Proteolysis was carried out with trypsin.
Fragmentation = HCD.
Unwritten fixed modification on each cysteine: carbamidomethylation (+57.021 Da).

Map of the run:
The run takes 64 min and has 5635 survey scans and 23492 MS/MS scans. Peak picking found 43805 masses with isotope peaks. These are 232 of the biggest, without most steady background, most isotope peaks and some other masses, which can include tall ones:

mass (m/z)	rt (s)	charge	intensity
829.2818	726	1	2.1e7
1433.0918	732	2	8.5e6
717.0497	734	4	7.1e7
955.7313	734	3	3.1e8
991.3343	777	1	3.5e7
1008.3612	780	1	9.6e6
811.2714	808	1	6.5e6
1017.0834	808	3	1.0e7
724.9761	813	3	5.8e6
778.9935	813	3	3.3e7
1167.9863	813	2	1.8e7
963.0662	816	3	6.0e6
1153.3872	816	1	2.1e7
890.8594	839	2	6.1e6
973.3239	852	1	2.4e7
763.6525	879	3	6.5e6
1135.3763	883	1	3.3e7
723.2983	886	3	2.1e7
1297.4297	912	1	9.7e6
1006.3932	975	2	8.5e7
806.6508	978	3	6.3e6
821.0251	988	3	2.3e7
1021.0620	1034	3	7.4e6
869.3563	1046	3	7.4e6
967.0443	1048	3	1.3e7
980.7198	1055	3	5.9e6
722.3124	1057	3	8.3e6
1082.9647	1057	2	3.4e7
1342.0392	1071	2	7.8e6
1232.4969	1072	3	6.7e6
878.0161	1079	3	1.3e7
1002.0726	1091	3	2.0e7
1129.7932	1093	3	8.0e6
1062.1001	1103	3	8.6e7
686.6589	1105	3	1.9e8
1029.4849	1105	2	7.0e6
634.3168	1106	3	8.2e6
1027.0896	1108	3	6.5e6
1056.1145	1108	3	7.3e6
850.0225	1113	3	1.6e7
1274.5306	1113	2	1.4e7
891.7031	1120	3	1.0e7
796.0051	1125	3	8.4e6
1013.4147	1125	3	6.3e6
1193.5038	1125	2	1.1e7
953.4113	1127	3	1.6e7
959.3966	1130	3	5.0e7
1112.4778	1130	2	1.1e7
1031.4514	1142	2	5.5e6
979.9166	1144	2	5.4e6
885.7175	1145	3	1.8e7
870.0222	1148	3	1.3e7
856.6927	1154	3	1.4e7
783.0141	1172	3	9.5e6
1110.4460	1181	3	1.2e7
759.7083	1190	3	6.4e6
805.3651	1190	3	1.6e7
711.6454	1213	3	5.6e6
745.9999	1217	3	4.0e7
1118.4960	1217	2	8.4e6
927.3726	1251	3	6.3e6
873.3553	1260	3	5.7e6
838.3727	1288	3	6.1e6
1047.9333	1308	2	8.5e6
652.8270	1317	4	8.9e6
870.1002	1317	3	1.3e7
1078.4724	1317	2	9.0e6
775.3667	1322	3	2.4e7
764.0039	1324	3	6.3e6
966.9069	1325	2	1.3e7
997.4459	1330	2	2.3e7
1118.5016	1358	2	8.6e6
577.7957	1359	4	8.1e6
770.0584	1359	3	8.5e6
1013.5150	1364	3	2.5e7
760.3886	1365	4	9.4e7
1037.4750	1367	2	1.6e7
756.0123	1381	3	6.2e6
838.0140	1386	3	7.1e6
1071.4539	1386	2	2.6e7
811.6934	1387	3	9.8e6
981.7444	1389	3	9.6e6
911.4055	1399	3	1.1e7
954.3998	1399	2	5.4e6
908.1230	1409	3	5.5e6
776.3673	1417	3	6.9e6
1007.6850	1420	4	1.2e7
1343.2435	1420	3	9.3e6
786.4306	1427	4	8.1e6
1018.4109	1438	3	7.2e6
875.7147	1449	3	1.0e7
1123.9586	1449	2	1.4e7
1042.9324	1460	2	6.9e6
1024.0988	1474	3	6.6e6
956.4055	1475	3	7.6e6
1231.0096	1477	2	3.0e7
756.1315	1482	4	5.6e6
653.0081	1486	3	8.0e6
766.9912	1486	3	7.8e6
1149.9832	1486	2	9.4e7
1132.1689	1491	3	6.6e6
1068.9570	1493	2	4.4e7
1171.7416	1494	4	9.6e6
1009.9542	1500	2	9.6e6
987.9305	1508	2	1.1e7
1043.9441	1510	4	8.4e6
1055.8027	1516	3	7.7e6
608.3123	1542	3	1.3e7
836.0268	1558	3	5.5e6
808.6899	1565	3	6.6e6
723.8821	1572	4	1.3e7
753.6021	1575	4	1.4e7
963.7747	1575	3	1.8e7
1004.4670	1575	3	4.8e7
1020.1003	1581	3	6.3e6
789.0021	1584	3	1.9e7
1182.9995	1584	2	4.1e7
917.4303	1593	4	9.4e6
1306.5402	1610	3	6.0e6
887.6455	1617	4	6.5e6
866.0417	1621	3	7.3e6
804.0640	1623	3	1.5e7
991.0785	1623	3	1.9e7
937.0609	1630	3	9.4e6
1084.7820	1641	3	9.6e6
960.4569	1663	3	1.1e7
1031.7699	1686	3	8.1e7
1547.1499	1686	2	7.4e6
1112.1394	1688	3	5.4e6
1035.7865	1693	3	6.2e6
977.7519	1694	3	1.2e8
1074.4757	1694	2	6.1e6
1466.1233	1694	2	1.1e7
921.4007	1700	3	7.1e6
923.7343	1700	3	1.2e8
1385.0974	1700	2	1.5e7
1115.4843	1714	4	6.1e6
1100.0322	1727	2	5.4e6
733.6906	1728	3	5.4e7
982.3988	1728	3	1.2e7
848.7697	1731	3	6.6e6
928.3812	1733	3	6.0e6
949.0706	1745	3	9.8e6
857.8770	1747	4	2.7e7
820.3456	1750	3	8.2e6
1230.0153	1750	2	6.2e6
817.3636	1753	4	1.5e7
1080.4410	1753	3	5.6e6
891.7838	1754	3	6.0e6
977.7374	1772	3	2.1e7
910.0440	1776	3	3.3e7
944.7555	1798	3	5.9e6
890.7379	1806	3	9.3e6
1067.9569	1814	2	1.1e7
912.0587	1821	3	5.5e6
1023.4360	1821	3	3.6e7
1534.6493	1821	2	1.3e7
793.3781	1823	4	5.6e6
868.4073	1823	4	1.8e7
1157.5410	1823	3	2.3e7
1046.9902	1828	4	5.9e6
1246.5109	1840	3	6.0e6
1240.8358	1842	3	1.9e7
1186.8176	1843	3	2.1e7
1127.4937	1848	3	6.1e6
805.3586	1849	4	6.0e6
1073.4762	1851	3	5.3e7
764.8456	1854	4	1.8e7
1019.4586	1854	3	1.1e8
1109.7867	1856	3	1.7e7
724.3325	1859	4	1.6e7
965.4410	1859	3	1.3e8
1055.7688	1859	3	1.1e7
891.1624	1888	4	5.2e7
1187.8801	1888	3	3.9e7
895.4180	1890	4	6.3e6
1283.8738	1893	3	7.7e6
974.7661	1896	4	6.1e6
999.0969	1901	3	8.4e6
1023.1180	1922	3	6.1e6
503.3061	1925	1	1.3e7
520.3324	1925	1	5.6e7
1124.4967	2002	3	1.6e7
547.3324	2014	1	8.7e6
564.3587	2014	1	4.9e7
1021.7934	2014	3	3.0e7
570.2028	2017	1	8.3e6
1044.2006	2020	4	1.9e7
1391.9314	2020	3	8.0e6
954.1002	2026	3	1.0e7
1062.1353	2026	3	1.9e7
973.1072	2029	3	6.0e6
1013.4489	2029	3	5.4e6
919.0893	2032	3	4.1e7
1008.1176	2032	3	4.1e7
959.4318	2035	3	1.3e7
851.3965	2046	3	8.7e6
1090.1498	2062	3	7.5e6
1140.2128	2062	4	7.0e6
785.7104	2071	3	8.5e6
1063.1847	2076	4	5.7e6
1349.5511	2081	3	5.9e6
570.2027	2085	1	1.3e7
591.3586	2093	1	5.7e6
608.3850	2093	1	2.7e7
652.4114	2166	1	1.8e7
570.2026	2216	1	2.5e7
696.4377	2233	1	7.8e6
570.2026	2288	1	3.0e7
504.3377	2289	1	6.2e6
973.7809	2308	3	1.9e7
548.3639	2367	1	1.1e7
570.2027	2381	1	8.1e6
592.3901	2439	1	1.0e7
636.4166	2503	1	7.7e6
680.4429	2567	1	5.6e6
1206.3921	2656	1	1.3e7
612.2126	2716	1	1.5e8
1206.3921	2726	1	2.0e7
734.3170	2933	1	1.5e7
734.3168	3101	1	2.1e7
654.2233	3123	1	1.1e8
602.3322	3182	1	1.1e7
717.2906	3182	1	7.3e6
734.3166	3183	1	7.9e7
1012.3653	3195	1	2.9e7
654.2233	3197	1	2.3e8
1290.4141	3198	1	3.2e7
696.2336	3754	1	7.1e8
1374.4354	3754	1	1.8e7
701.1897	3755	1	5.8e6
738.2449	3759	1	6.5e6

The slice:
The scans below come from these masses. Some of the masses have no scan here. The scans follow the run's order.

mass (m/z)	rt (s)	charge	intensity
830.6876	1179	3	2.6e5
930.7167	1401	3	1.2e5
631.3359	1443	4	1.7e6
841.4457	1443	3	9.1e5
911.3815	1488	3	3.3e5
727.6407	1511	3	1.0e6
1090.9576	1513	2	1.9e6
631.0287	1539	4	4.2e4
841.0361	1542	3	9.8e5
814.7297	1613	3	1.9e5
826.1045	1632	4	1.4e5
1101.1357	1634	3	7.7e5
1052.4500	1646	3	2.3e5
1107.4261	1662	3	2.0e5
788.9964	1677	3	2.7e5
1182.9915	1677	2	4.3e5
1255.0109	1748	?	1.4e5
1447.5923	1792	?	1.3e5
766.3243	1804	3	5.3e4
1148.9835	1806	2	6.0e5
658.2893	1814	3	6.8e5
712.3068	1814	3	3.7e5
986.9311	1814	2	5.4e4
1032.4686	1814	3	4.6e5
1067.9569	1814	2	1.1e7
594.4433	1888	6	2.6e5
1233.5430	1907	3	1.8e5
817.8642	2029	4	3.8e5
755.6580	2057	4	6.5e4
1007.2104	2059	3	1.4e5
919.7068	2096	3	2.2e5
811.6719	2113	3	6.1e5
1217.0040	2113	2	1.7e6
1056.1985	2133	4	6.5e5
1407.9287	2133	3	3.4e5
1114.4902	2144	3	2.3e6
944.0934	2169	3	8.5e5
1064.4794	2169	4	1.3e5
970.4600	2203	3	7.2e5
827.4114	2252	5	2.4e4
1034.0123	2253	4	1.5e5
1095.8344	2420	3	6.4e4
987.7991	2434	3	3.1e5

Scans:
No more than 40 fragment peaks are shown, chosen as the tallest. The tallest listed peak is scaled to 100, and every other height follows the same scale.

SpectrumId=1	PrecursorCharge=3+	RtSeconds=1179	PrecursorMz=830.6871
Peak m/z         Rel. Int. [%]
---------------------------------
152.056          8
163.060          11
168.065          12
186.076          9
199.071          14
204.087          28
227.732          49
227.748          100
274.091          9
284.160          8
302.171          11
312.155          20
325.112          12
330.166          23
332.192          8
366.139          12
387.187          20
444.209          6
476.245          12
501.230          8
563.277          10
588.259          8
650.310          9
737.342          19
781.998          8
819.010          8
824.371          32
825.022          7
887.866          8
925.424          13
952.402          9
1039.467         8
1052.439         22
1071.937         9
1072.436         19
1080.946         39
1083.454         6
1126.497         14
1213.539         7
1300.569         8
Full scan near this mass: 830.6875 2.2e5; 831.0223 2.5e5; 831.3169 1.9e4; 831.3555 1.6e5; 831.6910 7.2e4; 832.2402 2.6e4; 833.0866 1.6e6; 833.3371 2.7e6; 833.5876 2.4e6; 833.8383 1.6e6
Fragment ions:
* 332.192 = y(3) +GQK
* 476.245 = y(5) +GS
* 563.277 = y(6) +S
* 650.310 = y(7) +S
* 737.342 = y(8) +S
* 824.371 = y(9) +S
* 925.424 = y(10) +T
* 1039.467 = y(11) +N
* 1126.497 = y(12) +S
* 1213.539 = y(13) +S
* 1300.569 = y(14) +S
* 887.866 = y(20)^2+
* 1052.439 = y(24)^2+
* 1080.946 = y(25)^2+ +G
* 330.166 = b(3) +[Acetyl]-SSL
* 387.187 = b(4) +G
* 444.209 = b(5) +G
* 501.230 = b(6) +G
* 588.259 = b(7) +S
* 1071.937 = y(25)-H2O^2+
* 1072.436 = y(25)-NH3^2+
* 199.071 = b(2)-H2O
* 312.155 = b(3)-H2O
* 302.171 = a(3)
What it could be:
1) [Acetyl]-SSLGGGSQDAGGSSSSSNTSSSSGSGQK [secure]

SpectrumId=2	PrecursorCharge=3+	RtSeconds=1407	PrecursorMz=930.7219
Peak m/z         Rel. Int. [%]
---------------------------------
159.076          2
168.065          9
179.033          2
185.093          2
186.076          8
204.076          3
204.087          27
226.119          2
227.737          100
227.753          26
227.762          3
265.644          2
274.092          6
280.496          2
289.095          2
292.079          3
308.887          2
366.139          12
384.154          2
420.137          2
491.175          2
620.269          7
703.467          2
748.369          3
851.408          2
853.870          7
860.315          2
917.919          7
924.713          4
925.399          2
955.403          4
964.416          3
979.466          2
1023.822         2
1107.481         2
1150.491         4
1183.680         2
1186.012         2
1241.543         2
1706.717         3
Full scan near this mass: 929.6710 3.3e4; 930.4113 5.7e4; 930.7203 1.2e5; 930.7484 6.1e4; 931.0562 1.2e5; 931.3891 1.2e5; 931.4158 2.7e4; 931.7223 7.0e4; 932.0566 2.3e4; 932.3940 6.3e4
Fragment ions:
* 620.269 = y(5)
* 748.369 = y(6) +K
* 1706.717 = y(15)
* 853.870 = y(15)^2+
* 1150.491 = y(21)^2+
* 1186.012 = y(22)^2+ +A
* 292.079 = b(2) +MC
* 420.137 = b(3) +Q
* 491.175 = b(4) +A
* 955.403 = y(17)-NH3^2+
* 1241.543 = y(23)-NH3^2+
* 924.713 = parent-H2O^3+
What it could be:
1) MCQASGTQGYPCEGTGEEVKPCSEK [probable]

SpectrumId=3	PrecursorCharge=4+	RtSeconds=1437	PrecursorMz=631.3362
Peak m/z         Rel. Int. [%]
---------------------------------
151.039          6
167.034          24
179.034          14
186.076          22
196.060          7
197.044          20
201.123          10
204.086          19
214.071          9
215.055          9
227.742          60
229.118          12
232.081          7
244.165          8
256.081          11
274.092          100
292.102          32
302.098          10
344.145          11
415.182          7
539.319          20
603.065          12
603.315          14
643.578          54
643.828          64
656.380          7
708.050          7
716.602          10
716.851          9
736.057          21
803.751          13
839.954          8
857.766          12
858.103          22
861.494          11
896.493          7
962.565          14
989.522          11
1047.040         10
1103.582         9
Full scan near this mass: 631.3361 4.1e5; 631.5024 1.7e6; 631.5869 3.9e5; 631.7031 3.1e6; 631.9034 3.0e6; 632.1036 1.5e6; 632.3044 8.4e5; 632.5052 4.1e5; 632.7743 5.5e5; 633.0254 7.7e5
Fragment ions:
* 861.494 = y(9)
* 656.380 = y(13)^2+
What it could be:
1) VSGASPGGQQRQ[Deamidated]GPPQKPPGPAGPIR [outside chance]
2) VSGASPGGQ[Deamidated]QRQGPPQKPPGPAGPIR [outside chance]
3) VSGASPGGQQ[Deamidated]RQGPPQKPPGPAGPIR [outside chance]

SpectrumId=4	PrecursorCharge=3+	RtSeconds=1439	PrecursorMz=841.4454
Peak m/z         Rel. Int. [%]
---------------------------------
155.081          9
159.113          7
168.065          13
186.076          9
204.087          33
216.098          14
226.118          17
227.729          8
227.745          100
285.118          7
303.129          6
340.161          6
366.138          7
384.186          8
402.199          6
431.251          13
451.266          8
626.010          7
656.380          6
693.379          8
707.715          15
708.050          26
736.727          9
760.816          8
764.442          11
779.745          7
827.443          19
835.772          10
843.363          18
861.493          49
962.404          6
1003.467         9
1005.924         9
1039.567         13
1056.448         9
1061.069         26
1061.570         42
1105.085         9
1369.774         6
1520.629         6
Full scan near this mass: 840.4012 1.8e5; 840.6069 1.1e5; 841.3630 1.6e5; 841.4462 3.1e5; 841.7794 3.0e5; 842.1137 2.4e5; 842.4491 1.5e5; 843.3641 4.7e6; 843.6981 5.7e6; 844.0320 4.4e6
Fragment ions:
* 764.442 = y(8)
* 861.493 = y(9) +P
* 431.251 = y(9)^2+
* 656.380 = y(13)^2+
* 1061.069 = y(21)^2+
* 402.199 = b(5)
* 226.118 = b(3)-H2O
* 384.186 = b(5)-H2O
* 159.113 = a(2)
* 835.772 = parent-NH3^3+
* 216.098 = int(SGA)
* 303.129 = int(SGAS)
* 340.161 = int(PGGQ)
* 451.266 = int(PPQK)
* 1061.570 = y(21)^2+ iso1
What it could be:
1) VSGASPGGQQRQ[Deamidated]GPPQKPPGPAGPIR [outside chance]
2) VSGASPGGQQ[Deamidated]RQGPPQKPPGPAGPIR [outside chance]
3) VSGASPGGQ[Deamidated]QRQGPPQKPPGPAGPIR [outside chance]
4) VSGASPGGQQR[Deamidated]QGPPQKPPGPAGPIR [outside chance]
These differ only in where the modification sits.

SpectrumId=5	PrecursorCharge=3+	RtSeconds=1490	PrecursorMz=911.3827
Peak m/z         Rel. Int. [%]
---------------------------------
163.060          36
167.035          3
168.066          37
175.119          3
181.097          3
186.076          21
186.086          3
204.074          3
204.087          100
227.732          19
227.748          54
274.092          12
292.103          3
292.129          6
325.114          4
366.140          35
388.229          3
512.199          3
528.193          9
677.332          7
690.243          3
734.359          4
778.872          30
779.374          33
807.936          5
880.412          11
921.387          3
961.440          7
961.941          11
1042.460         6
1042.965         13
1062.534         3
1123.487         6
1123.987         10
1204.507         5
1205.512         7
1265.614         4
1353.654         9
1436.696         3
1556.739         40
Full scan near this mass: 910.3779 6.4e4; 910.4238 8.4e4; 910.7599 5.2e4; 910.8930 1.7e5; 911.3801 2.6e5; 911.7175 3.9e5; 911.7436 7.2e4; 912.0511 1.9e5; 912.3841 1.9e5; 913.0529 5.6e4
Fragment ions:
* 175.119 = y(1) +R
* 388.229 = y(3) +NV
* 734.359 = y(6) +CSV
* 1062.534 = y(9) +TLN
* 292.129 = b(2) +YQ
* 168.066 = ox HexNAc-2H2O
* 186.076 = ox HexNAc-H2O
* 204.087 = ox HexNAc
* 366.140 = ox HexHexNAc
* 528.193 = ox Hex2HexNAc
* 677.332 = Y0^2+
* 778.872 = Y1^2+
* 880.412 = Y2^2+
* 961.440 = Y3^2+
* 1042.460 = Y4^2+
* 1123.487 = Y5^2+
* 1353.654 = Y0
* 1556.739 = Y1
* 779.374 = Y1^2+ iso1
* 961.941 = Y3^2+ iso1
* 1042.965 = Y4^2+ iso1
* 1123.987 = Y5^2+ iso1
What it could be:
1) YQTLNCSVNVR plus an N-glycan near 1378 Da; its composition is open [probable]

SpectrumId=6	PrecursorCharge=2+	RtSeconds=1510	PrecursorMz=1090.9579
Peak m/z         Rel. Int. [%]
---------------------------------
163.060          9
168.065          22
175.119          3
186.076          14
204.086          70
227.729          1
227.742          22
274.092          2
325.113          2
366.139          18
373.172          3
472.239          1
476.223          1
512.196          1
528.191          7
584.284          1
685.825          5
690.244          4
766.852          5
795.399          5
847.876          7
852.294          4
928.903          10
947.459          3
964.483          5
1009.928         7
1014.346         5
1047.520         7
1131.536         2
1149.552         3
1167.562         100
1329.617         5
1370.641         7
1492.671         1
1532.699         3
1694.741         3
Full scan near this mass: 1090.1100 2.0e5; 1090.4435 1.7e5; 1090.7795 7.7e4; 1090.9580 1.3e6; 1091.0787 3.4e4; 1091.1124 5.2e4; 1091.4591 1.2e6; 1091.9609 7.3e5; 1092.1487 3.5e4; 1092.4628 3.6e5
Fragment ions:
* 175.119 = y(1) +R
* 373.172 = b(4)
* 472.239 = b(5) +V
* 476.223 = y(4)-NH3
* 168.065 = ox HexNAc-2H2O
* 186.076 = ox HexNAc-H2O
* 204.086 = ox HexNAc
* 366.139 = ox HexHexNAc
* 528.191 = ox Hex2HexNAc
* 584.284 = Y1^2+
* 685.825 = Y2^2+
* 766.852 = Y3^2+
* 847.876 = Y4^2+
* 928.903 = Y5^2+
* 964.483 = Y0
* 1167.562 = Y1
* 1370.641 = Y2
* 1532.699 = Y3
* 1694.741 = Y4
What it could be:
1) ASVDVFGNR, glycosylated (about 1216 Da of glycan, composition uncertain) [probable]

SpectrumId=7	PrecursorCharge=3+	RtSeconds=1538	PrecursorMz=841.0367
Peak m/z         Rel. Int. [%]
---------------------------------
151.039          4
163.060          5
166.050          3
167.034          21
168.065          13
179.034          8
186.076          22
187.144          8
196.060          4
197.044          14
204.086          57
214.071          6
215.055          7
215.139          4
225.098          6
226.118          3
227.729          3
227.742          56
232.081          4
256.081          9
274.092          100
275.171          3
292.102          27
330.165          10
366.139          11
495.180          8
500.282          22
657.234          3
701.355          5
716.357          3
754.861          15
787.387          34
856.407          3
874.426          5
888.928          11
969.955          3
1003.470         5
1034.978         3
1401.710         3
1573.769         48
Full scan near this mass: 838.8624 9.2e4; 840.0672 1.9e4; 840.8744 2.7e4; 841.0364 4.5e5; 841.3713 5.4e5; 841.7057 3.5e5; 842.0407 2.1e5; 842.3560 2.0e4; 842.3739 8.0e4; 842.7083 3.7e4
Fragment ions:
* 275.171 = y(2) +QK
* 500.282 = y(4) +PQ
* 716.357 = y(6) +SE
* 874.426 = y(8) +GT
* 1003.470 = y(9) +E
* 215.139 = b(2) +TL
* 330.165 = b(3) +D
* 856.407 = y(8)-H2O
* 187.144 = a(2)
* 168.065 = ox HexNAc-2H2O
* 186.076 = ox HexNAc-H2O
* 204.086 = ox HexNAc
* 274.092 = ox NeuAc-H2O
* 292.102 = ox NeuAc
* 366.139 = ox HexHexNAc
* 657.234 = ox HexHexNAcNeuAc
* 787.387 = Y0^2+
* 888.928 = Y1^2+
* 1573.769 = Y0
* 226.118 = int(PQ)
What it could be:
1) TLDLQEGTSEPQQK, carrying O-linked sugar of composition HexNAc1Hex1NeuAc2 (+947.323 Da) at an undetermined site [probable]

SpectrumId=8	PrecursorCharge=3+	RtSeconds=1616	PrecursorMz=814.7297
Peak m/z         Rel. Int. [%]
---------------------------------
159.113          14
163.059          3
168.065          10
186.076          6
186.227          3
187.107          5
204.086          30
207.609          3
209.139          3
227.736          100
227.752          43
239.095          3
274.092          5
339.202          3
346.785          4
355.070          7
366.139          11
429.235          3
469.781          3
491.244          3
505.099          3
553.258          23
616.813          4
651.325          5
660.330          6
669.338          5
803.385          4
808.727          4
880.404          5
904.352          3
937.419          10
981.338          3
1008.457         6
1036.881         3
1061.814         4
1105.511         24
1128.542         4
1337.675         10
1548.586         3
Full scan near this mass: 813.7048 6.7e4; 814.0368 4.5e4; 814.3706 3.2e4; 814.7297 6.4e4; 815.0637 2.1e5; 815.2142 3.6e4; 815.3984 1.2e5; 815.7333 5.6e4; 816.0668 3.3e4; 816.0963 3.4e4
Fragment ions:
* 491.244 = y(4)
* 880.404 = y(8)
* 937.419 = y(9) +G
* 1008.457 = y(10) +A
* 1105.511 = y(11) +P
* 553.258 = y(11)^2+
* 1128.542 = y(23)^2+
* 187.107 = b(2) +SV
* 1337.675 = b(14)
* 669.338 = b(14)^2+
* 616.813 = b(13)-H2O^2+
* 660.330 = b(14)-H2O^2+
* 159.113 = a(2)
* 808.727 = parent-H2O^3+
* 339.202 = int(GPIA)
What it could be:
1) SVSISHVGPIADSSPAGSSSQSQEK [probable]

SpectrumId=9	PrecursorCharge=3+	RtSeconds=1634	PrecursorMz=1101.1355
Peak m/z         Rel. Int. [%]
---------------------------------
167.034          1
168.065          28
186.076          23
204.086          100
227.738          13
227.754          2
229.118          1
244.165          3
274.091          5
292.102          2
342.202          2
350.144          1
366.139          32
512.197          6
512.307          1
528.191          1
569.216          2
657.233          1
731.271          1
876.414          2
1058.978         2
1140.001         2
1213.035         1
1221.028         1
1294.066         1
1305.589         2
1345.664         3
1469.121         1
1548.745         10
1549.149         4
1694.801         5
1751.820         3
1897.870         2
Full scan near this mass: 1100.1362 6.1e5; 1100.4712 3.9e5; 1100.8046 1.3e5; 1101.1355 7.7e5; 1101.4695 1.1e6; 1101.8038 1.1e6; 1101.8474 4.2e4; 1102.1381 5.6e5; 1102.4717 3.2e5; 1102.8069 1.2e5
Fragment ions:
* 244.165 = y(2) +PK
* 229.118 = b(2) +VE
* 342.202 = b(3) +L
* 512.307 = b(5) +VA
* 168.065 = ox HexNAc-2H2O
* 186.076 = ox HexNAc-H2O
* 204.086 = ox HexNAc
* 366.139 = ox HexHexNAc
* 512.197 = ox HexHexNAcFuc
* 528.191 = ox Hex2HexNAc
* 876.414 = Y2^2+
* 1345.664 = Y0
* 1548.745 = Y1
* 1694.801 = Y1+Fuc
* 1751.820 = Y2
* 1897.870 = Y2+Fuc
What it could be:
1) VELVAMNETDPK plus an N-glycan near 1956 Da; its composition is open [probable]

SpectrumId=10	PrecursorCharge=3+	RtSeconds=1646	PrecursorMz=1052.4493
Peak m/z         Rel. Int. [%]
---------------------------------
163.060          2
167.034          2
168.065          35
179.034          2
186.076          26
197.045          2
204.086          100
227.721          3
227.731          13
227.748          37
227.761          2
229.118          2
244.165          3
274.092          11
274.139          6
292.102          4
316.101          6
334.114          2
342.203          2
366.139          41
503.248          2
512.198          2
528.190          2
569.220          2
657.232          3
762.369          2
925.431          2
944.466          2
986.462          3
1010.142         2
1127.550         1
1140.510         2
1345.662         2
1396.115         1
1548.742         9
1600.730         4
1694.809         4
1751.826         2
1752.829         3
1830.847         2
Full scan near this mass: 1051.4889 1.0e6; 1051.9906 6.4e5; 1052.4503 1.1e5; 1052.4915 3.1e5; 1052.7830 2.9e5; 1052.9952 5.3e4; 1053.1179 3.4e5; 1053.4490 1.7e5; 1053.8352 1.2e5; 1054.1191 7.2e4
Fragment ions:
* 244.165 = y(2) +PK
* 229.118 = b(2) +VE
* 342.203 = b(3) +L
* 986.462 = y(9)-H2O
* 168.065 = ox HexNAc-2H2O
* 186.076 = ox HexNAc-H2O
* 204.086 = ox HexNAc
* 366.139 = ox HexHexNAc
* 512.198 = ox HexHexNAcFuc
* 528.190 = ox Hex2HexNAc
* 1345.662 = Y0
* 1548.742 = Y1
* 1694.809 = Y1+Fuc
* 1751.826 = Y2
* 1752.829 = Y2 iso1
What it could be:
1) VELVAMNETDPK, glycosylated (about 1810 Da of glycan, composition uncertain) [probable]

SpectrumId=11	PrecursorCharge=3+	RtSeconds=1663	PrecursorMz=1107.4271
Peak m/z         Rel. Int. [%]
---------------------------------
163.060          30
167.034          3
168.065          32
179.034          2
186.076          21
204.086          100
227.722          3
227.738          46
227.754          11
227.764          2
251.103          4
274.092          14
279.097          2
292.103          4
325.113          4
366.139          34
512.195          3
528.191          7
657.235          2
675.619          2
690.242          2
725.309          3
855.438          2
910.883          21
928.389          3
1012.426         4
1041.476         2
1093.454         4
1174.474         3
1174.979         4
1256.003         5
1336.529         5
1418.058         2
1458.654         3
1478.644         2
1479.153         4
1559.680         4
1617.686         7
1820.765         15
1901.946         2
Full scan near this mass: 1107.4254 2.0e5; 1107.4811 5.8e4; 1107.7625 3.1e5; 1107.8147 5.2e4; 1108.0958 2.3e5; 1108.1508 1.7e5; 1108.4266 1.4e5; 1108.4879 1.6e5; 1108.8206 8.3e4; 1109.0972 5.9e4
Fragment ions: -
What it could be: unidentified

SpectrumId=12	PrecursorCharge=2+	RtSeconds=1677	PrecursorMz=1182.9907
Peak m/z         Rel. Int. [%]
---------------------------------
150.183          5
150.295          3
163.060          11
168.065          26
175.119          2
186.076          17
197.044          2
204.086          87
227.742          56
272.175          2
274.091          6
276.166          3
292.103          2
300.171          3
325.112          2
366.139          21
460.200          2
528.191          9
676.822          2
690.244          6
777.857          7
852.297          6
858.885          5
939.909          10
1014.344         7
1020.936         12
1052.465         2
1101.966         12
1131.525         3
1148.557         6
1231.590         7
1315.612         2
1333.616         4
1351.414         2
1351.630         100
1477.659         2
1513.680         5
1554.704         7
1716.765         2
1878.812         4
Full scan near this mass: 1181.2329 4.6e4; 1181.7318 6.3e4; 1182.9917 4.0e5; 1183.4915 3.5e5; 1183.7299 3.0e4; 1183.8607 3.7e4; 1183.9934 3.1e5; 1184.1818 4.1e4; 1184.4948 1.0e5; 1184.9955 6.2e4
Fragment ions:
* 175.119 = y(1) +R
* 276.166 = y(2) +T
* 300.171 = b(2) +IW
* 460.200 = b(3) +C
* 272.175 = a(2)
* 168.065 = ox HexNAc-2H2O
* 186.076 = ox HexNAc-H2O
* 204.086 = ox HexNAc
* 366.139 = ox HexHexNAc
* 528.191 = ox Hex2HexNAc
* 777.857 = Y2^2+
* 858.885 = Y3^2+
* 939.909 = Y4^2+
* 1020.936 = Y5^2+
* 1148.557 = Y0
* 1351.630 = Y1
* 1554.704 = Y2
* 1716.765 = Y3
* 1878.812 = Y4
What it could be:
1) IWCLGNETR, glycosylated (about 1216 Da of glycan, composition uncertain) [probable]

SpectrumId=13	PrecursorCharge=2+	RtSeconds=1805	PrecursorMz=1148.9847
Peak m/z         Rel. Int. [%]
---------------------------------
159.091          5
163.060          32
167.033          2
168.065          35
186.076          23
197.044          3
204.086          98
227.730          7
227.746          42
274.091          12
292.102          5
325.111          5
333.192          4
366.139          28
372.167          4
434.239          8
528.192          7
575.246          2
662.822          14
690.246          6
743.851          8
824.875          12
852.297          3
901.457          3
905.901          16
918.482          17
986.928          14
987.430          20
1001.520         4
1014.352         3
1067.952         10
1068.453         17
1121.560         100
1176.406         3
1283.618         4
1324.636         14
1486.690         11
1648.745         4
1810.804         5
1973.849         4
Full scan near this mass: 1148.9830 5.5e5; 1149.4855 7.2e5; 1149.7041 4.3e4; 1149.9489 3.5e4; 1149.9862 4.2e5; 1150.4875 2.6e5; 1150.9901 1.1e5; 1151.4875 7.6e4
Fragment ions:
* 333.192 = y(2) +WK
* 434.239 = y(3) +T
* 372.167 = b(3) +WAN
* 168.065 = ox HexNAc-2H2O
* 186.076 = ox HexNAc-H2O
* 204.086 = ox HexNAc
* 366.139 = ox HexHexNAc
* 528.192 = ox Hex2HexNAc
* 662.822 = Y2^2+
* 743.851 = Y3^2+
* 824.875 = Y4^2+
* 905.901 = Y5^2+
* 918.482 = Y0
* 1121.560 = Y1
* 1324.636 = Y2
* 1486.690 = Y3
* 1648.745 = Y4
* 1810.804 = Y5
* 159.091 = imm(W)
What it could be:
1) WANITWK with an N-glycan of about 1378 Da, composition not settled [probable]

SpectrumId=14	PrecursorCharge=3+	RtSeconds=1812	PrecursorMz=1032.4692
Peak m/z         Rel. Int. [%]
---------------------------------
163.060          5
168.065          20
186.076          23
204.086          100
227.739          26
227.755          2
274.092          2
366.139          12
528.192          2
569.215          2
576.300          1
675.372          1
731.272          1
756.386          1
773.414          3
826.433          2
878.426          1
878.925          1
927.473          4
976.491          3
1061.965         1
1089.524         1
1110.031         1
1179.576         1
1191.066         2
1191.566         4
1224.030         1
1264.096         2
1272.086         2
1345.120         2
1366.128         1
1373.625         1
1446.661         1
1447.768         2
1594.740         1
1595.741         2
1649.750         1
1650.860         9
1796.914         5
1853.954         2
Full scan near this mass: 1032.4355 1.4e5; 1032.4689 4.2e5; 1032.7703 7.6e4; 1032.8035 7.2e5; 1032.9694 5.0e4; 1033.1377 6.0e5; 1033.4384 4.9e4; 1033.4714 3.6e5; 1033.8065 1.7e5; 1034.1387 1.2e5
Fragment ions: -
What it could be: none found

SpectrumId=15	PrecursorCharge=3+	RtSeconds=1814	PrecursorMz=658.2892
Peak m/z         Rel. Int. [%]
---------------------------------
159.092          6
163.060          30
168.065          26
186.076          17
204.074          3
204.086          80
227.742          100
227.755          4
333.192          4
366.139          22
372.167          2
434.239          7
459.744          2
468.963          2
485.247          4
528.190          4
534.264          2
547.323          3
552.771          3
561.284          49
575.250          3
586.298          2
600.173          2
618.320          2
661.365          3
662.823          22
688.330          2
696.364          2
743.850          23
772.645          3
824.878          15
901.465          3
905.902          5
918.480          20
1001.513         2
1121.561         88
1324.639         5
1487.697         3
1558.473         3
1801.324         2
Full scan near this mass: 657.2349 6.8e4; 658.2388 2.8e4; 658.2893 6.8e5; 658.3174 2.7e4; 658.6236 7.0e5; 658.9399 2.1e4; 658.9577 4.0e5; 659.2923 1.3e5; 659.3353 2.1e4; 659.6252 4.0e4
Fragment ions:
* 333.192 = y(2) +WK
* 434.239 = y(3) +T
* 547.323 = y(4) +I
* 661.365 = y(5) +N
* 372.167 = b(3) +WAN
* 485.247 = b(4) +I
* 586.298 = b(5) +T
* 168.065 = ox HexNAc-2H2O
* 186.076 = ox HexNAc-H2O
* 204.086 = ox HexNAc
* 366.139 = ox HexHexNAc
* 459.744 = Y0^2+
* 528.190 = ox Hex2HexNAc
* 561.284 = Y1^2+
* 662.823 = Y2^2+
* 743.850 = Y3^2+
* 824.878 = Y4^2+
* 905.902 = Y5^2+
* 918.480 = Y0
* 1121.561 = Y1
* 1324.639 = Y2
* 159.092 = imm(W)
What it could be:
1) WAN[Glycan:HexNAc2Hex4]ITWK [probable]

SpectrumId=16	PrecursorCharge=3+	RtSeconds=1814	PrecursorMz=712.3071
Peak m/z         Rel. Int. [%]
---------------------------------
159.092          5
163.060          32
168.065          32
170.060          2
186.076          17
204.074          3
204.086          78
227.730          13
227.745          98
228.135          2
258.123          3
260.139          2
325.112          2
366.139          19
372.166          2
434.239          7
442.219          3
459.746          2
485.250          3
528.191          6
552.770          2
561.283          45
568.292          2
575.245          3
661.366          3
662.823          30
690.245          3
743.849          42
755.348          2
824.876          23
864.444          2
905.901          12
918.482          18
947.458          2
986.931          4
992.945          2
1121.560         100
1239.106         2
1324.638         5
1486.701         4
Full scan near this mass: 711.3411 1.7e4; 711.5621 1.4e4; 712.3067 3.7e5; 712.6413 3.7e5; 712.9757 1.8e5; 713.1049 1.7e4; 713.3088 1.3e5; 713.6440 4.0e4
Fragment ions:
* 434.239 = y(3) +TWK
* 661.366 = y(5) +NI
* 258.123 = b(2) +WA
* 372.166 = b(3) +N
* 485.250 = b(4) +I
* 568.292 = b(5)-H2O
* 755.348 = b(6)-NH3
* 168.065 = ox HexNAc-2H2O
* 186.076 = ox HexNAc-H2O
* 204.086 = ox HexNAc
* 366.139 = ox HexHexNAc
* 442.219 = Y2^3+
* 459.746 = Y0^2+
* 528.191 = ox Hex2HexNAc
* 561.283 = Y1^2+
* 662.823 = Y2^2+
* 743.849 = Y3^2+
* 824.876 = Y4^2+
* 905.901 = Y5^2+
* 918.482 = Y0
* 1121.560 = Y1
* 1324.638 = Y2
* 1486.701 = Y3
* 228.135 = int(NI)
* 159.092 = imm(W)
What it could be:
1) WAN[Glycan:HexNAc2Hex5]ITWK [probable]

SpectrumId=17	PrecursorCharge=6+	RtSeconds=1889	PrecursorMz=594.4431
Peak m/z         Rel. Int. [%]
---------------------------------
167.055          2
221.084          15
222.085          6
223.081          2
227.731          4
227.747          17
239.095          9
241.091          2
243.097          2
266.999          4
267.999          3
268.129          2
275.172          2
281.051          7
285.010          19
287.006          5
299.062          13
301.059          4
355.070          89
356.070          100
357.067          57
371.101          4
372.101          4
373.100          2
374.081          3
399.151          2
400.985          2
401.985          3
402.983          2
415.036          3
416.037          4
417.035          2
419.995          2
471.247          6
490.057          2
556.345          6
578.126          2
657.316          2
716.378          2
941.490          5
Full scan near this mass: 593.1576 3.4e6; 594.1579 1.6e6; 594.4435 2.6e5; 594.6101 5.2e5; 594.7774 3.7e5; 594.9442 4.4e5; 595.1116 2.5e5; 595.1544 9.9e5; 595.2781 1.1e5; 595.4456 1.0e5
Fragment ions:
* 275.172 = y(3) +GAK
* 556.345 = y(6) +PAL
* 716.378 = y(7) +C
* 941.490 = y(10) +PGA
* 471.247 = y(10)^2+
* 657.316 = y(16)^2+
* 243.097 = b(2) +[Acetyl]-AE
* 399.151 = b(4)-H2O
What it could be:
1) [Acetyl]-AESSAATQSPSVSSSSSGAEPSTLGGGGGSPGACPALGAK [uncertain]

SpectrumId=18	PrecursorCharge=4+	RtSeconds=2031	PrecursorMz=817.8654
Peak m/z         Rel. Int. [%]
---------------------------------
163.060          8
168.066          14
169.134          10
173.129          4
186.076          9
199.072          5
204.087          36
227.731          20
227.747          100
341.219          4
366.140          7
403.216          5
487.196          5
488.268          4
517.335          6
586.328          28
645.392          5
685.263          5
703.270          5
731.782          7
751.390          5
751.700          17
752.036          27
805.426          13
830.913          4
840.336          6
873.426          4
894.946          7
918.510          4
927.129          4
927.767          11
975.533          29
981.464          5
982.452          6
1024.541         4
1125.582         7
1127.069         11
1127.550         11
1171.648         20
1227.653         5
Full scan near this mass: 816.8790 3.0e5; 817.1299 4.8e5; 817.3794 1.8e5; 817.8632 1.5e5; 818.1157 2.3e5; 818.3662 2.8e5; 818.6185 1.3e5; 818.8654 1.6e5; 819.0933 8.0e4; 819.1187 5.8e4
Fragment ions:
* 517.335 = y(5)
* 645.392 = y(6) +Q
* 805.426 = y(7) +C
* 403.216 = y(7)^2+
* 918.510 = y(8) +L
* 975.533 = y(9) +G
* 488.268 = y(9)^2+
* 1171.648 = y(11) +PV
* 586.328 = y(11)^2+
* 830.913 = y(16)^2+
* 894.946 = y(17)^2+ +Q
* 703.270 = b(6)
* 199.072 = b(2)-H2O
* 685.263 = b(6)-H2O
* 487.196 = int(PCTQ)
What it could be:
1) ESPCTQSQDSCSLQASDSEPVGLCQGSLIK [probable]

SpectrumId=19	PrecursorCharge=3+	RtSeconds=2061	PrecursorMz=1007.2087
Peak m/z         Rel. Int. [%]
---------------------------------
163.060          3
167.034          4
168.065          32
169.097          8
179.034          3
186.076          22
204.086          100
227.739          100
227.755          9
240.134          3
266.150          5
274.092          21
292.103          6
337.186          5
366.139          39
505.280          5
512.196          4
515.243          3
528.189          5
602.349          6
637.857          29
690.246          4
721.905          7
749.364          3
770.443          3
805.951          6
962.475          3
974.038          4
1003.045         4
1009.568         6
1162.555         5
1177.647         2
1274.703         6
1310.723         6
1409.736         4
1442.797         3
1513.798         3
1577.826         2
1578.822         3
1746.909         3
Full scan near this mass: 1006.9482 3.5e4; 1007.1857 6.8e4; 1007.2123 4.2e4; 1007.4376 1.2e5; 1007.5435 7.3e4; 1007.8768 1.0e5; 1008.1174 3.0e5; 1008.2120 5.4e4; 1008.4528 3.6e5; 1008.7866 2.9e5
Fragment ions:
* 602.349 = y(6)
* 770.443 = y(8) +PA
* 1009.568 = y(11) +PAA
* 505.280 = y(11)^2+
* 1177.647 = y(13) +PA
* 1274.703 = y(14) +P
* 637.857 = y(14)^2+
* 1442.797 = y(16) +PA
* 721.905 = y(16)^2+
* 805.951 = y(18)^2+ +PA
* 974.038 = y(22)^2+
* 515.243 = b(6)
* 1409.736 = b(16)
* 1577.826 = b(18) +PA
* 1578.822 = b(18) iso1
What it could be:
1) EAASGVTVTVTGPPAAPAPAPPAPAAPAPGTLSK [probable]

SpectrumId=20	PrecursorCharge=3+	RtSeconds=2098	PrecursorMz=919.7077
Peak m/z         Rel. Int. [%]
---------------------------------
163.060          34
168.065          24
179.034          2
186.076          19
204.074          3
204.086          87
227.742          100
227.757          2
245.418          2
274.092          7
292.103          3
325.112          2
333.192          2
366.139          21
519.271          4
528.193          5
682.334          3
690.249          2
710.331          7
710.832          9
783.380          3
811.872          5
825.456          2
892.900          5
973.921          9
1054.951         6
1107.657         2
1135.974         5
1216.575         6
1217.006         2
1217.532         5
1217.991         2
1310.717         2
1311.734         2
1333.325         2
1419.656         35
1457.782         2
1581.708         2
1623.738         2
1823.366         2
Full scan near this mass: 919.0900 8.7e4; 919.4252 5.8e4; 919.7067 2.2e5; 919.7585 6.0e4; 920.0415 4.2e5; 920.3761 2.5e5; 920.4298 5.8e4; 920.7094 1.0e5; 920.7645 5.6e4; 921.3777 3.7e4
Fragment ions:
* 333.192 = y(2) +WK
* 519.271 = y(3) +W
* 682.334 = y(4) +Y
* 783.380 = y(5) +T
* 168.065 = ox HexNAc-2H2O
* 186.076 = ox HexNAc-H2O
* 204.086 = ox HexNAc
* 366.139 = ox HexHexNAc
* 528.193 = ox Hex2HexNAc
* 710.331 = Y1^2+
* 811.872 = Y2^2+
* 892.900 = Y3^2+
* 973.921 = Y4^2+
* 1054.951 = Y5^2+
* 1216.575 = Y0
* 1419.656 = Y1
* 710.832 = Y1^2+ iso1
What it could be:
1) GYNVTYWWK, glycosylated (about 1541 Da of glycan, composition uncertain) [probable]

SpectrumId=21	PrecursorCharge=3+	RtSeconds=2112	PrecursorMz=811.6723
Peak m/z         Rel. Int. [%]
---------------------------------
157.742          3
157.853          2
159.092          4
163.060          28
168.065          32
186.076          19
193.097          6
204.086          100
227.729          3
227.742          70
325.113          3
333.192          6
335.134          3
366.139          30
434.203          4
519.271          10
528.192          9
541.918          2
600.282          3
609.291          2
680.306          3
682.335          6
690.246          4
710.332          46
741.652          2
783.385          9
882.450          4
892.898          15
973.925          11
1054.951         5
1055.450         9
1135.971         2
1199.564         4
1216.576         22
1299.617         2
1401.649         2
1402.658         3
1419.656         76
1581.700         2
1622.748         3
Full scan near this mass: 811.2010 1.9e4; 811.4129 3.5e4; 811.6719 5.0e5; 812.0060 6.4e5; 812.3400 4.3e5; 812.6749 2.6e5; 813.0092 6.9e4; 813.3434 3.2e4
Fragment ions:
* 333.192 = y(2) +WK
* 519.271 = y(3) +W
* 682.335 = y(4) +Y
* 783.385 = y(5) +T
* 882.450 = y(6) +V
* 335.134 = b(3) +GYN
* 434.203 = b(4) +V
* 680.306 = b(6)-H2O
* 193.097 = a(2)
* 168.065 = ox HexNAc-2H2O
* 186.076 = ox HexNAc-H2O
* 204.086 = ox HexNAc
* 366.139 = ox HexHexNAc
* 528.192 = ox Hex2HexNAc
* 710.332 = Y1^2+
* 892.898 = Y3^2+
* 973.925 = Y4^2+
* 1054.951 = Y5^2+
* 1216.576 = Y0
* 1419.656 = Y1
* 1622.748 = Y2
* 159.092 = imm(W)
* 1055.450 = Y5^2+ iso1
What it could be:
1) GYN[Glycan:HexNAc2Hex5]VTYWWK [probable]

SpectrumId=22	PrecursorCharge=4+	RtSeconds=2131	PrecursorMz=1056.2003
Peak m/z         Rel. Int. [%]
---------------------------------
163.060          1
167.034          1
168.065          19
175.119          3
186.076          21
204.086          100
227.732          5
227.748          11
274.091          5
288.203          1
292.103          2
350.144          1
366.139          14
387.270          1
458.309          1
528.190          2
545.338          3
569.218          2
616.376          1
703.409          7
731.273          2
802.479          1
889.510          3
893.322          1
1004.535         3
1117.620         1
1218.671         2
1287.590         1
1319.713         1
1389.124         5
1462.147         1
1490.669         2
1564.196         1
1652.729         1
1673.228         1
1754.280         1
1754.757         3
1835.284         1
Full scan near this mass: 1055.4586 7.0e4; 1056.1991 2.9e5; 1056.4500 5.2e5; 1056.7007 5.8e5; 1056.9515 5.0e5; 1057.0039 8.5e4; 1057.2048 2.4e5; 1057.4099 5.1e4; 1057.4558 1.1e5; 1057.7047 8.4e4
Fragment ions:
* 175.119 = y(1) +R
* 288.203 = y(2) +L
* 387.270 = y(3) +V
* 458.309 = y(4) +A
* 545.338 = y(5) +S
* 616.376 = y(6) +A
* 703.409 = y(7) +S
* 802.479 = y(8) +V
* 889.510 = y(9) +S
* 1004.535 = y(10) +D
* 1117.620 = y(11) +L
* 1218.671 = y(12) +T
* 1319.713 = y(13) +T
* 168.065 = ox HexNAc-2H2O
* 186.076 = ox HexNAc-H2O
* 204.086 = ox HexNAc
* 366.139 = ox HexHexNAc
* 528.190 = ox Hex2HexNAc
* 1287.590 = Y0^2+
* 1389.124 = Y1^2+
* 1462.147 = Y1+Fuc^2+
* 1490.669 = Y2^2+
* 1652.729 = Y4^2+
What it could be:
1) DEDGGTYTCAANTTLDSVSASAVLR carrying about 1648 Da of N-glycan of unsettled composition [probable]

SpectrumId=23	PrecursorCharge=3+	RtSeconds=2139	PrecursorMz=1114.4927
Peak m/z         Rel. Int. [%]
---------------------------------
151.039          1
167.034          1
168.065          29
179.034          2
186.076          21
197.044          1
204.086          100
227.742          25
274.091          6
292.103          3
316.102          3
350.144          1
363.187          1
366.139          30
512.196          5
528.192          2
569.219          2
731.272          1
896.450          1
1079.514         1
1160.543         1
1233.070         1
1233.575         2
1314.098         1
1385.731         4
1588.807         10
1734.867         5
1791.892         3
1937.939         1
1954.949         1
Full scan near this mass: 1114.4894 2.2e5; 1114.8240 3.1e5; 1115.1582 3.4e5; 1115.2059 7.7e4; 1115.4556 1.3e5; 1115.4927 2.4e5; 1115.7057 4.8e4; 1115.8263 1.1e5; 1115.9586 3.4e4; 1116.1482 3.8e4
Fragment ions: -
What it could be: no reliable match

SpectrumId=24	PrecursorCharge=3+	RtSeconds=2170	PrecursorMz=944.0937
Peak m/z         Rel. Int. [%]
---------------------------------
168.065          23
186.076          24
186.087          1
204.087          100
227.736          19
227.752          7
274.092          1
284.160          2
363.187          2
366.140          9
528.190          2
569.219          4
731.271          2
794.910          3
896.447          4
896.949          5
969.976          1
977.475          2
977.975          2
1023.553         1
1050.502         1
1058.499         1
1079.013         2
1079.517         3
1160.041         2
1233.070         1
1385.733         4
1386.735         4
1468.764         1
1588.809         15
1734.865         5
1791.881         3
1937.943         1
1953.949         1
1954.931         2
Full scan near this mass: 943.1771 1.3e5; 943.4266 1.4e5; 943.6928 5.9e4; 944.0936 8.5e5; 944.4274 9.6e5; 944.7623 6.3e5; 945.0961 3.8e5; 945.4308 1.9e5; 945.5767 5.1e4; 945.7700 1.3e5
Fragment ions: -
What it could be: unknown

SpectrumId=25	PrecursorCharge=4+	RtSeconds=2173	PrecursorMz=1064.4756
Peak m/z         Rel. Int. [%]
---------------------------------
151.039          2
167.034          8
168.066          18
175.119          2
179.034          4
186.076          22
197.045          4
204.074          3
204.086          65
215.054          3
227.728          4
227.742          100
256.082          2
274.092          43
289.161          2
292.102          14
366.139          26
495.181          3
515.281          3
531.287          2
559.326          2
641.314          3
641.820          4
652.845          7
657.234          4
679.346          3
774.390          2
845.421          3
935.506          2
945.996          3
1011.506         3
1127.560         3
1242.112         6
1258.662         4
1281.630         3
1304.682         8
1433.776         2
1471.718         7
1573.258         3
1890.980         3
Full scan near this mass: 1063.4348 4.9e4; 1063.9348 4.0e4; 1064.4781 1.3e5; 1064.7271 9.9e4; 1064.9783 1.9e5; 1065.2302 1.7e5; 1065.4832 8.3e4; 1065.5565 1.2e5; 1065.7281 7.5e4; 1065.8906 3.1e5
Fragment ions: -
What it could be: unassigned

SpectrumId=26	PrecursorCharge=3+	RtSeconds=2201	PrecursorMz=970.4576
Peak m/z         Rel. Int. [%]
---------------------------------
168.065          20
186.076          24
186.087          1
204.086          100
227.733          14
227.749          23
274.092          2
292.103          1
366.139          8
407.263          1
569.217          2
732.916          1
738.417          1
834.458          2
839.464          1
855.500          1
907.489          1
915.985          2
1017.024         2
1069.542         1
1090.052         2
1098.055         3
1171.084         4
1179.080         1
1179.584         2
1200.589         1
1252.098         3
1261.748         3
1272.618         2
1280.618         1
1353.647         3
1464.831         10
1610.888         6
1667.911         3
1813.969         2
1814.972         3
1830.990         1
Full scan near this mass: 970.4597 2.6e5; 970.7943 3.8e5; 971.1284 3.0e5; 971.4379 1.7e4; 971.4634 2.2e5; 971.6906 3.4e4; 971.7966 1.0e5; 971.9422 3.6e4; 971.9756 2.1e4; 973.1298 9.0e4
Fragment ions: -
What it could be: unidentified

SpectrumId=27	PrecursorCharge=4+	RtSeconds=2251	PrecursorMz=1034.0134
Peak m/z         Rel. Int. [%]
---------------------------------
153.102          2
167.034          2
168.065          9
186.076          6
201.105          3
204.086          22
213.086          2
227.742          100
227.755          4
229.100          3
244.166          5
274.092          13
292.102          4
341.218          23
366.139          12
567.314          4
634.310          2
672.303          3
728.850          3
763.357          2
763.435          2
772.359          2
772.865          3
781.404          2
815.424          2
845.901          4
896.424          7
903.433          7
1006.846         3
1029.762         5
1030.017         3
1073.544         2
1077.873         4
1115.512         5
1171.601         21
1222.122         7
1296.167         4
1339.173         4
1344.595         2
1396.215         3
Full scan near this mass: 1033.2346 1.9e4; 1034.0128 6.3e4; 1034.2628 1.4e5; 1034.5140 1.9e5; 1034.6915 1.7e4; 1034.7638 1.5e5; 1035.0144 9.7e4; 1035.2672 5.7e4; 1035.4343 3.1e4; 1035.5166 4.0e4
Fragment ions:
* 244.166 = y(2) +PK
* 341.218 = y(3) +P
* 567.314 = y(5) +PE
* 763.435 = y(7) +PV
* 1073.544 = y(21)^2+
* 1171.601 = y(23)^2+ +PV
* 781.404 = y(23)^3+
* 1222.122 = y(24)^2+ +T
* 1339.173 = y(26)^2+ +SF
* 1006.846 = y(29)^3+ +PML
* 903.433 = b(9)
* 1115.512 = b(11) +PD
* 672.303 = b(13)^2+ +PM
* 728.850 = b(14)^2+ +L
* 772.359 = b(15)^2+ +S
* 845.901 = b(16)^2+ +F
* 896.424 = b(17)^2+ +T
* 763.357 = b(15)-H2O^2+
* 1029.762 = parent-NH3^4+
* 772.865 = b(15)^2+ iso1
* 1030.017 = parent-NH3^4+ iso1
What it could be:
1) APSHQGPVEPDPMLSFTPVTLQSRPEPSSGDGAPVPEPPK [probable]

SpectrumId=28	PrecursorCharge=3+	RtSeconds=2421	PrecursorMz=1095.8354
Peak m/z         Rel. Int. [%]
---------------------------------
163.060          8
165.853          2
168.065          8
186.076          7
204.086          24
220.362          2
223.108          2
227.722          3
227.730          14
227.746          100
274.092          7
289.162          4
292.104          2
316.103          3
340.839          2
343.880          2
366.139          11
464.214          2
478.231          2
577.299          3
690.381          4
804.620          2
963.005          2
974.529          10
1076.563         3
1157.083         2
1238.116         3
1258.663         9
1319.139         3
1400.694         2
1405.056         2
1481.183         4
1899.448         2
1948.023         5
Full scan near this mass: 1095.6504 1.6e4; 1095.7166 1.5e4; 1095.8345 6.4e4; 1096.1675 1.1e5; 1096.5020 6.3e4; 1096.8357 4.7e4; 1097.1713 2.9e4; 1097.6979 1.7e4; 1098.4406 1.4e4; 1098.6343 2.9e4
Fragment ions:
* 289.162 = y(2) +NR
* 478.231 = b(4)
* 577.299 = b(5) +V
* 690.381 = b(6) +I
* 168.065 = ox HexNAc-2H2O
* 186.076 = ox HexNAc-H2O
* 204.086 = ox HexNAc
* 366.139 = ox HexHexNAc
* 974.529 = Y1^2+
* 1157.083 = Y3^2+
* 1238.116 = Y4^2+
* 1319.139 = Y5^2+
* 1948.023 = Y1
* 464.214 = int(SYNV)
What it could be:
1) LSYNVIPLNLTLDNR carrying about 1541 Da of N-glycan of unsettled composition [probable]

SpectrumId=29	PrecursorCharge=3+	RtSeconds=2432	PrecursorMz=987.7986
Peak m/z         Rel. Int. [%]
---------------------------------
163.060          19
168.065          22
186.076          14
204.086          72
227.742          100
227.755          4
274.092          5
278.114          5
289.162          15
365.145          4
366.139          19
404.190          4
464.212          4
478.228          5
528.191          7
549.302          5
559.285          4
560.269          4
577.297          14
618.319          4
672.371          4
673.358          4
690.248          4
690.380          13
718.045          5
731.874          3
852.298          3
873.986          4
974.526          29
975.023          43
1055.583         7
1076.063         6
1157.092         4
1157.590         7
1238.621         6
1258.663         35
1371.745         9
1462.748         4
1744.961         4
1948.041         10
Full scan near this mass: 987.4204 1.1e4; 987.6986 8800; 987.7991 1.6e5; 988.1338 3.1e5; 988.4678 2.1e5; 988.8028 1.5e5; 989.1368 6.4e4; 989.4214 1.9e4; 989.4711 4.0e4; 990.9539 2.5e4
Fragment ions:
* 289.162 = y(2) +NR
* 404.190 = y(3) +D
* 618.319 = y(5) +TL
* 1055.583 = y(9)
* 478.228 = b(4)
* 577.297 = b(5) +V
* 690.380 = b(6) +I
* 559.285 = b(5)-H2O
* 560.269 = b(5)-NH3
* 672.371 = b(6)-H2O
* 673.358 = b(6)-NH3
* 549.302 = a(5)
* 168.065 = ox HexNAc-2H2O
* 186.076 = ox HexNAc-H2O
* 204.086 = ox HexNAc
* 366.139 = ox HexHexNAc
* 528.191 = ox Hex2HexNAc
* 974.526 = Y1^2+
* 1076.063 = Y2^2+
* 1157.092 = Y3^2+
* 1744.961 = Y0
* 1948.041 = Y1
* 278.114 = int(YN)
* 365.145 = int(SYN)
* 464.212 = int(SYNV)
* 975.023 = Y1^2+ iso1
* 1157.590 = Y3^2+ iso1
What it could be:
1) LSYNVIPLN[Glycan:HexNAc2Hex5]LTLDNR [probable]

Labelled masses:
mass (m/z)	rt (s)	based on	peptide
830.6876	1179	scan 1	[Acetyl]-SSLGGGSQDAGGSSSSSNTSSSSGSGQK
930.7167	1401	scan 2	MCQASGTQGYPCEGTGEEVKPCSEK
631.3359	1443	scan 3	VSGASPGGQQRQ[Deamidated]GPPQKPPGPAGPIR (only a guess)
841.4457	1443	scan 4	VSGASPGGQQRQ[Deamidated]GPPQKPPGPAGPIR (only a guess)
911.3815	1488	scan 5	YQTLNCSVNVR plus an N-glycan near 1378 Da; its composition is open
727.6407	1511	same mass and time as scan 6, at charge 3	ASVDVFGNR carrying about 1216 Da of N-glycan of unsettled composition
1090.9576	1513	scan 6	ASVDVFGNR plus an N-glycan near 1216 Da; its composition is open
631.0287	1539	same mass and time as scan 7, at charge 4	TLDLQEGTSEPQQK and O-linked sugar of composition HexNAc1Hex1NeuAc2 (+947.323 Da), position not fixed by the fragments
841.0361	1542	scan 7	TLDLQEGTSEPQQK plus O-linked sugar of composition HexNAc1Hex1NeuAc2 (+947.323 Da), site not determined
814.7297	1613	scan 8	SVSISHVGPIADSSPAGSSSQSQEK
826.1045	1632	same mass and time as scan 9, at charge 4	VELVAMNETDPK plus an N-glycan near 1956 Da; its composition is open
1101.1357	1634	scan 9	VELVAMNETDPK with an N-glycan of about 1956 Da, composition not settled
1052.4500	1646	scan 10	VELVAMNETDPK plus an N-glycan near 1810 Da; its composition is open
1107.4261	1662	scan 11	unassigned
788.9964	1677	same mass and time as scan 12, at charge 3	IWCLGNETR plus an N-glycan near 1216 Da; its composition is open
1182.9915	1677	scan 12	IWCLGNETR with an N-glycan of about 1216 Da, composition not settled
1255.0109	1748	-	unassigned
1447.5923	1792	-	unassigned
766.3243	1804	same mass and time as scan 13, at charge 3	WANITWK, glycosylated (about 1378 Da of glycan, composition uncertain)
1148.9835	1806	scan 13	WANITWK, glycosylated (about 1378 Da of glycan, composition uncertain)
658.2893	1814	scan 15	WAN[Glycan:HexNAc2Hex4]ITWK
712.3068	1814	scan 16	WAN[Glycan:HexNAc2Hex5]ITWK
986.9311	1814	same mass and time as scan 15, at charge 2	WAN[Glycan:HexNAc2Hex4]ITWK
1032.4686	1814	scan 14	unassigned
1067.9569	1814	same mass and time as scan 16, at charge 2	WAN[Glycan:HexNAc2Hex5]ITWK
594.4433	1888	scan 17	[Acetyl]-AESSAATQSPSVSSSSSGAEPSTLGGGGGSPGACPALGAK (uncertain)
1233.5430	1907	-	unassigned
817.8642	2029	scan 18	ESPCTQSQDSCSLQASDSEPVGLCQGSLIK
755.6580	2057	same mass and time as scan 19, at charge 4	EAASGVTVTVTGPPAAPAPAPPAPAAPAPGTLSK
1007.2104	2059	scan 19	EAASGVTVTVTGPPAAPAPAPPAPAAPAPGTLSK
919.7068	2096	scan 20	GYNVTYWWK carrying about 1541 Da of N-glycan of unsettled composition
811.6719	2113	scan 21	GYN[Glycan:HexNAc2Hex5]VTYWWK
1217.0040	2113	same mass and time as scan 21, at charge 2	GYN[Glycan:HexNAc2Hex5]VTYWWK
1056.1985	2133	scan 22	DEDGGTYTCAANTTLDSVSASAVLR carrying about 1648 Da of N-glycan of unsettled composition
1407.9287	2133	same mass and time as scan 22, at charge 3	DEDGGTYTCAANTTLDSVSASAVLR, glycosylated (about 1648 Da of glycan, composition uncertain)
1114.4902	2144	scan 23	unassigned
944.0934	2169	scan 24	unassigned
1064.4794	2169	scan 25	unassigned
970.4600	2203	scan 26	unassigned
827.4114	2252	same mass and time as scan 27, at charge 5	APSHQGPVEPDPMLSFTPVTLQSRPEPSSGDGAPVPEPPK
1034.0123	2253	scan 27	APSHQGPVEPDPMLSFTPVTLQSRPEPSSGDGAPVPEPPK
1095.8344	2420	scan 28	LSYNVIPLNLTLDNR plus an N-glycan near 1541 Da; its composition is open
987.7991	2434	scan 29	LSYNVIPLN[Glycan:HexNAc2Hex5]LTLDNR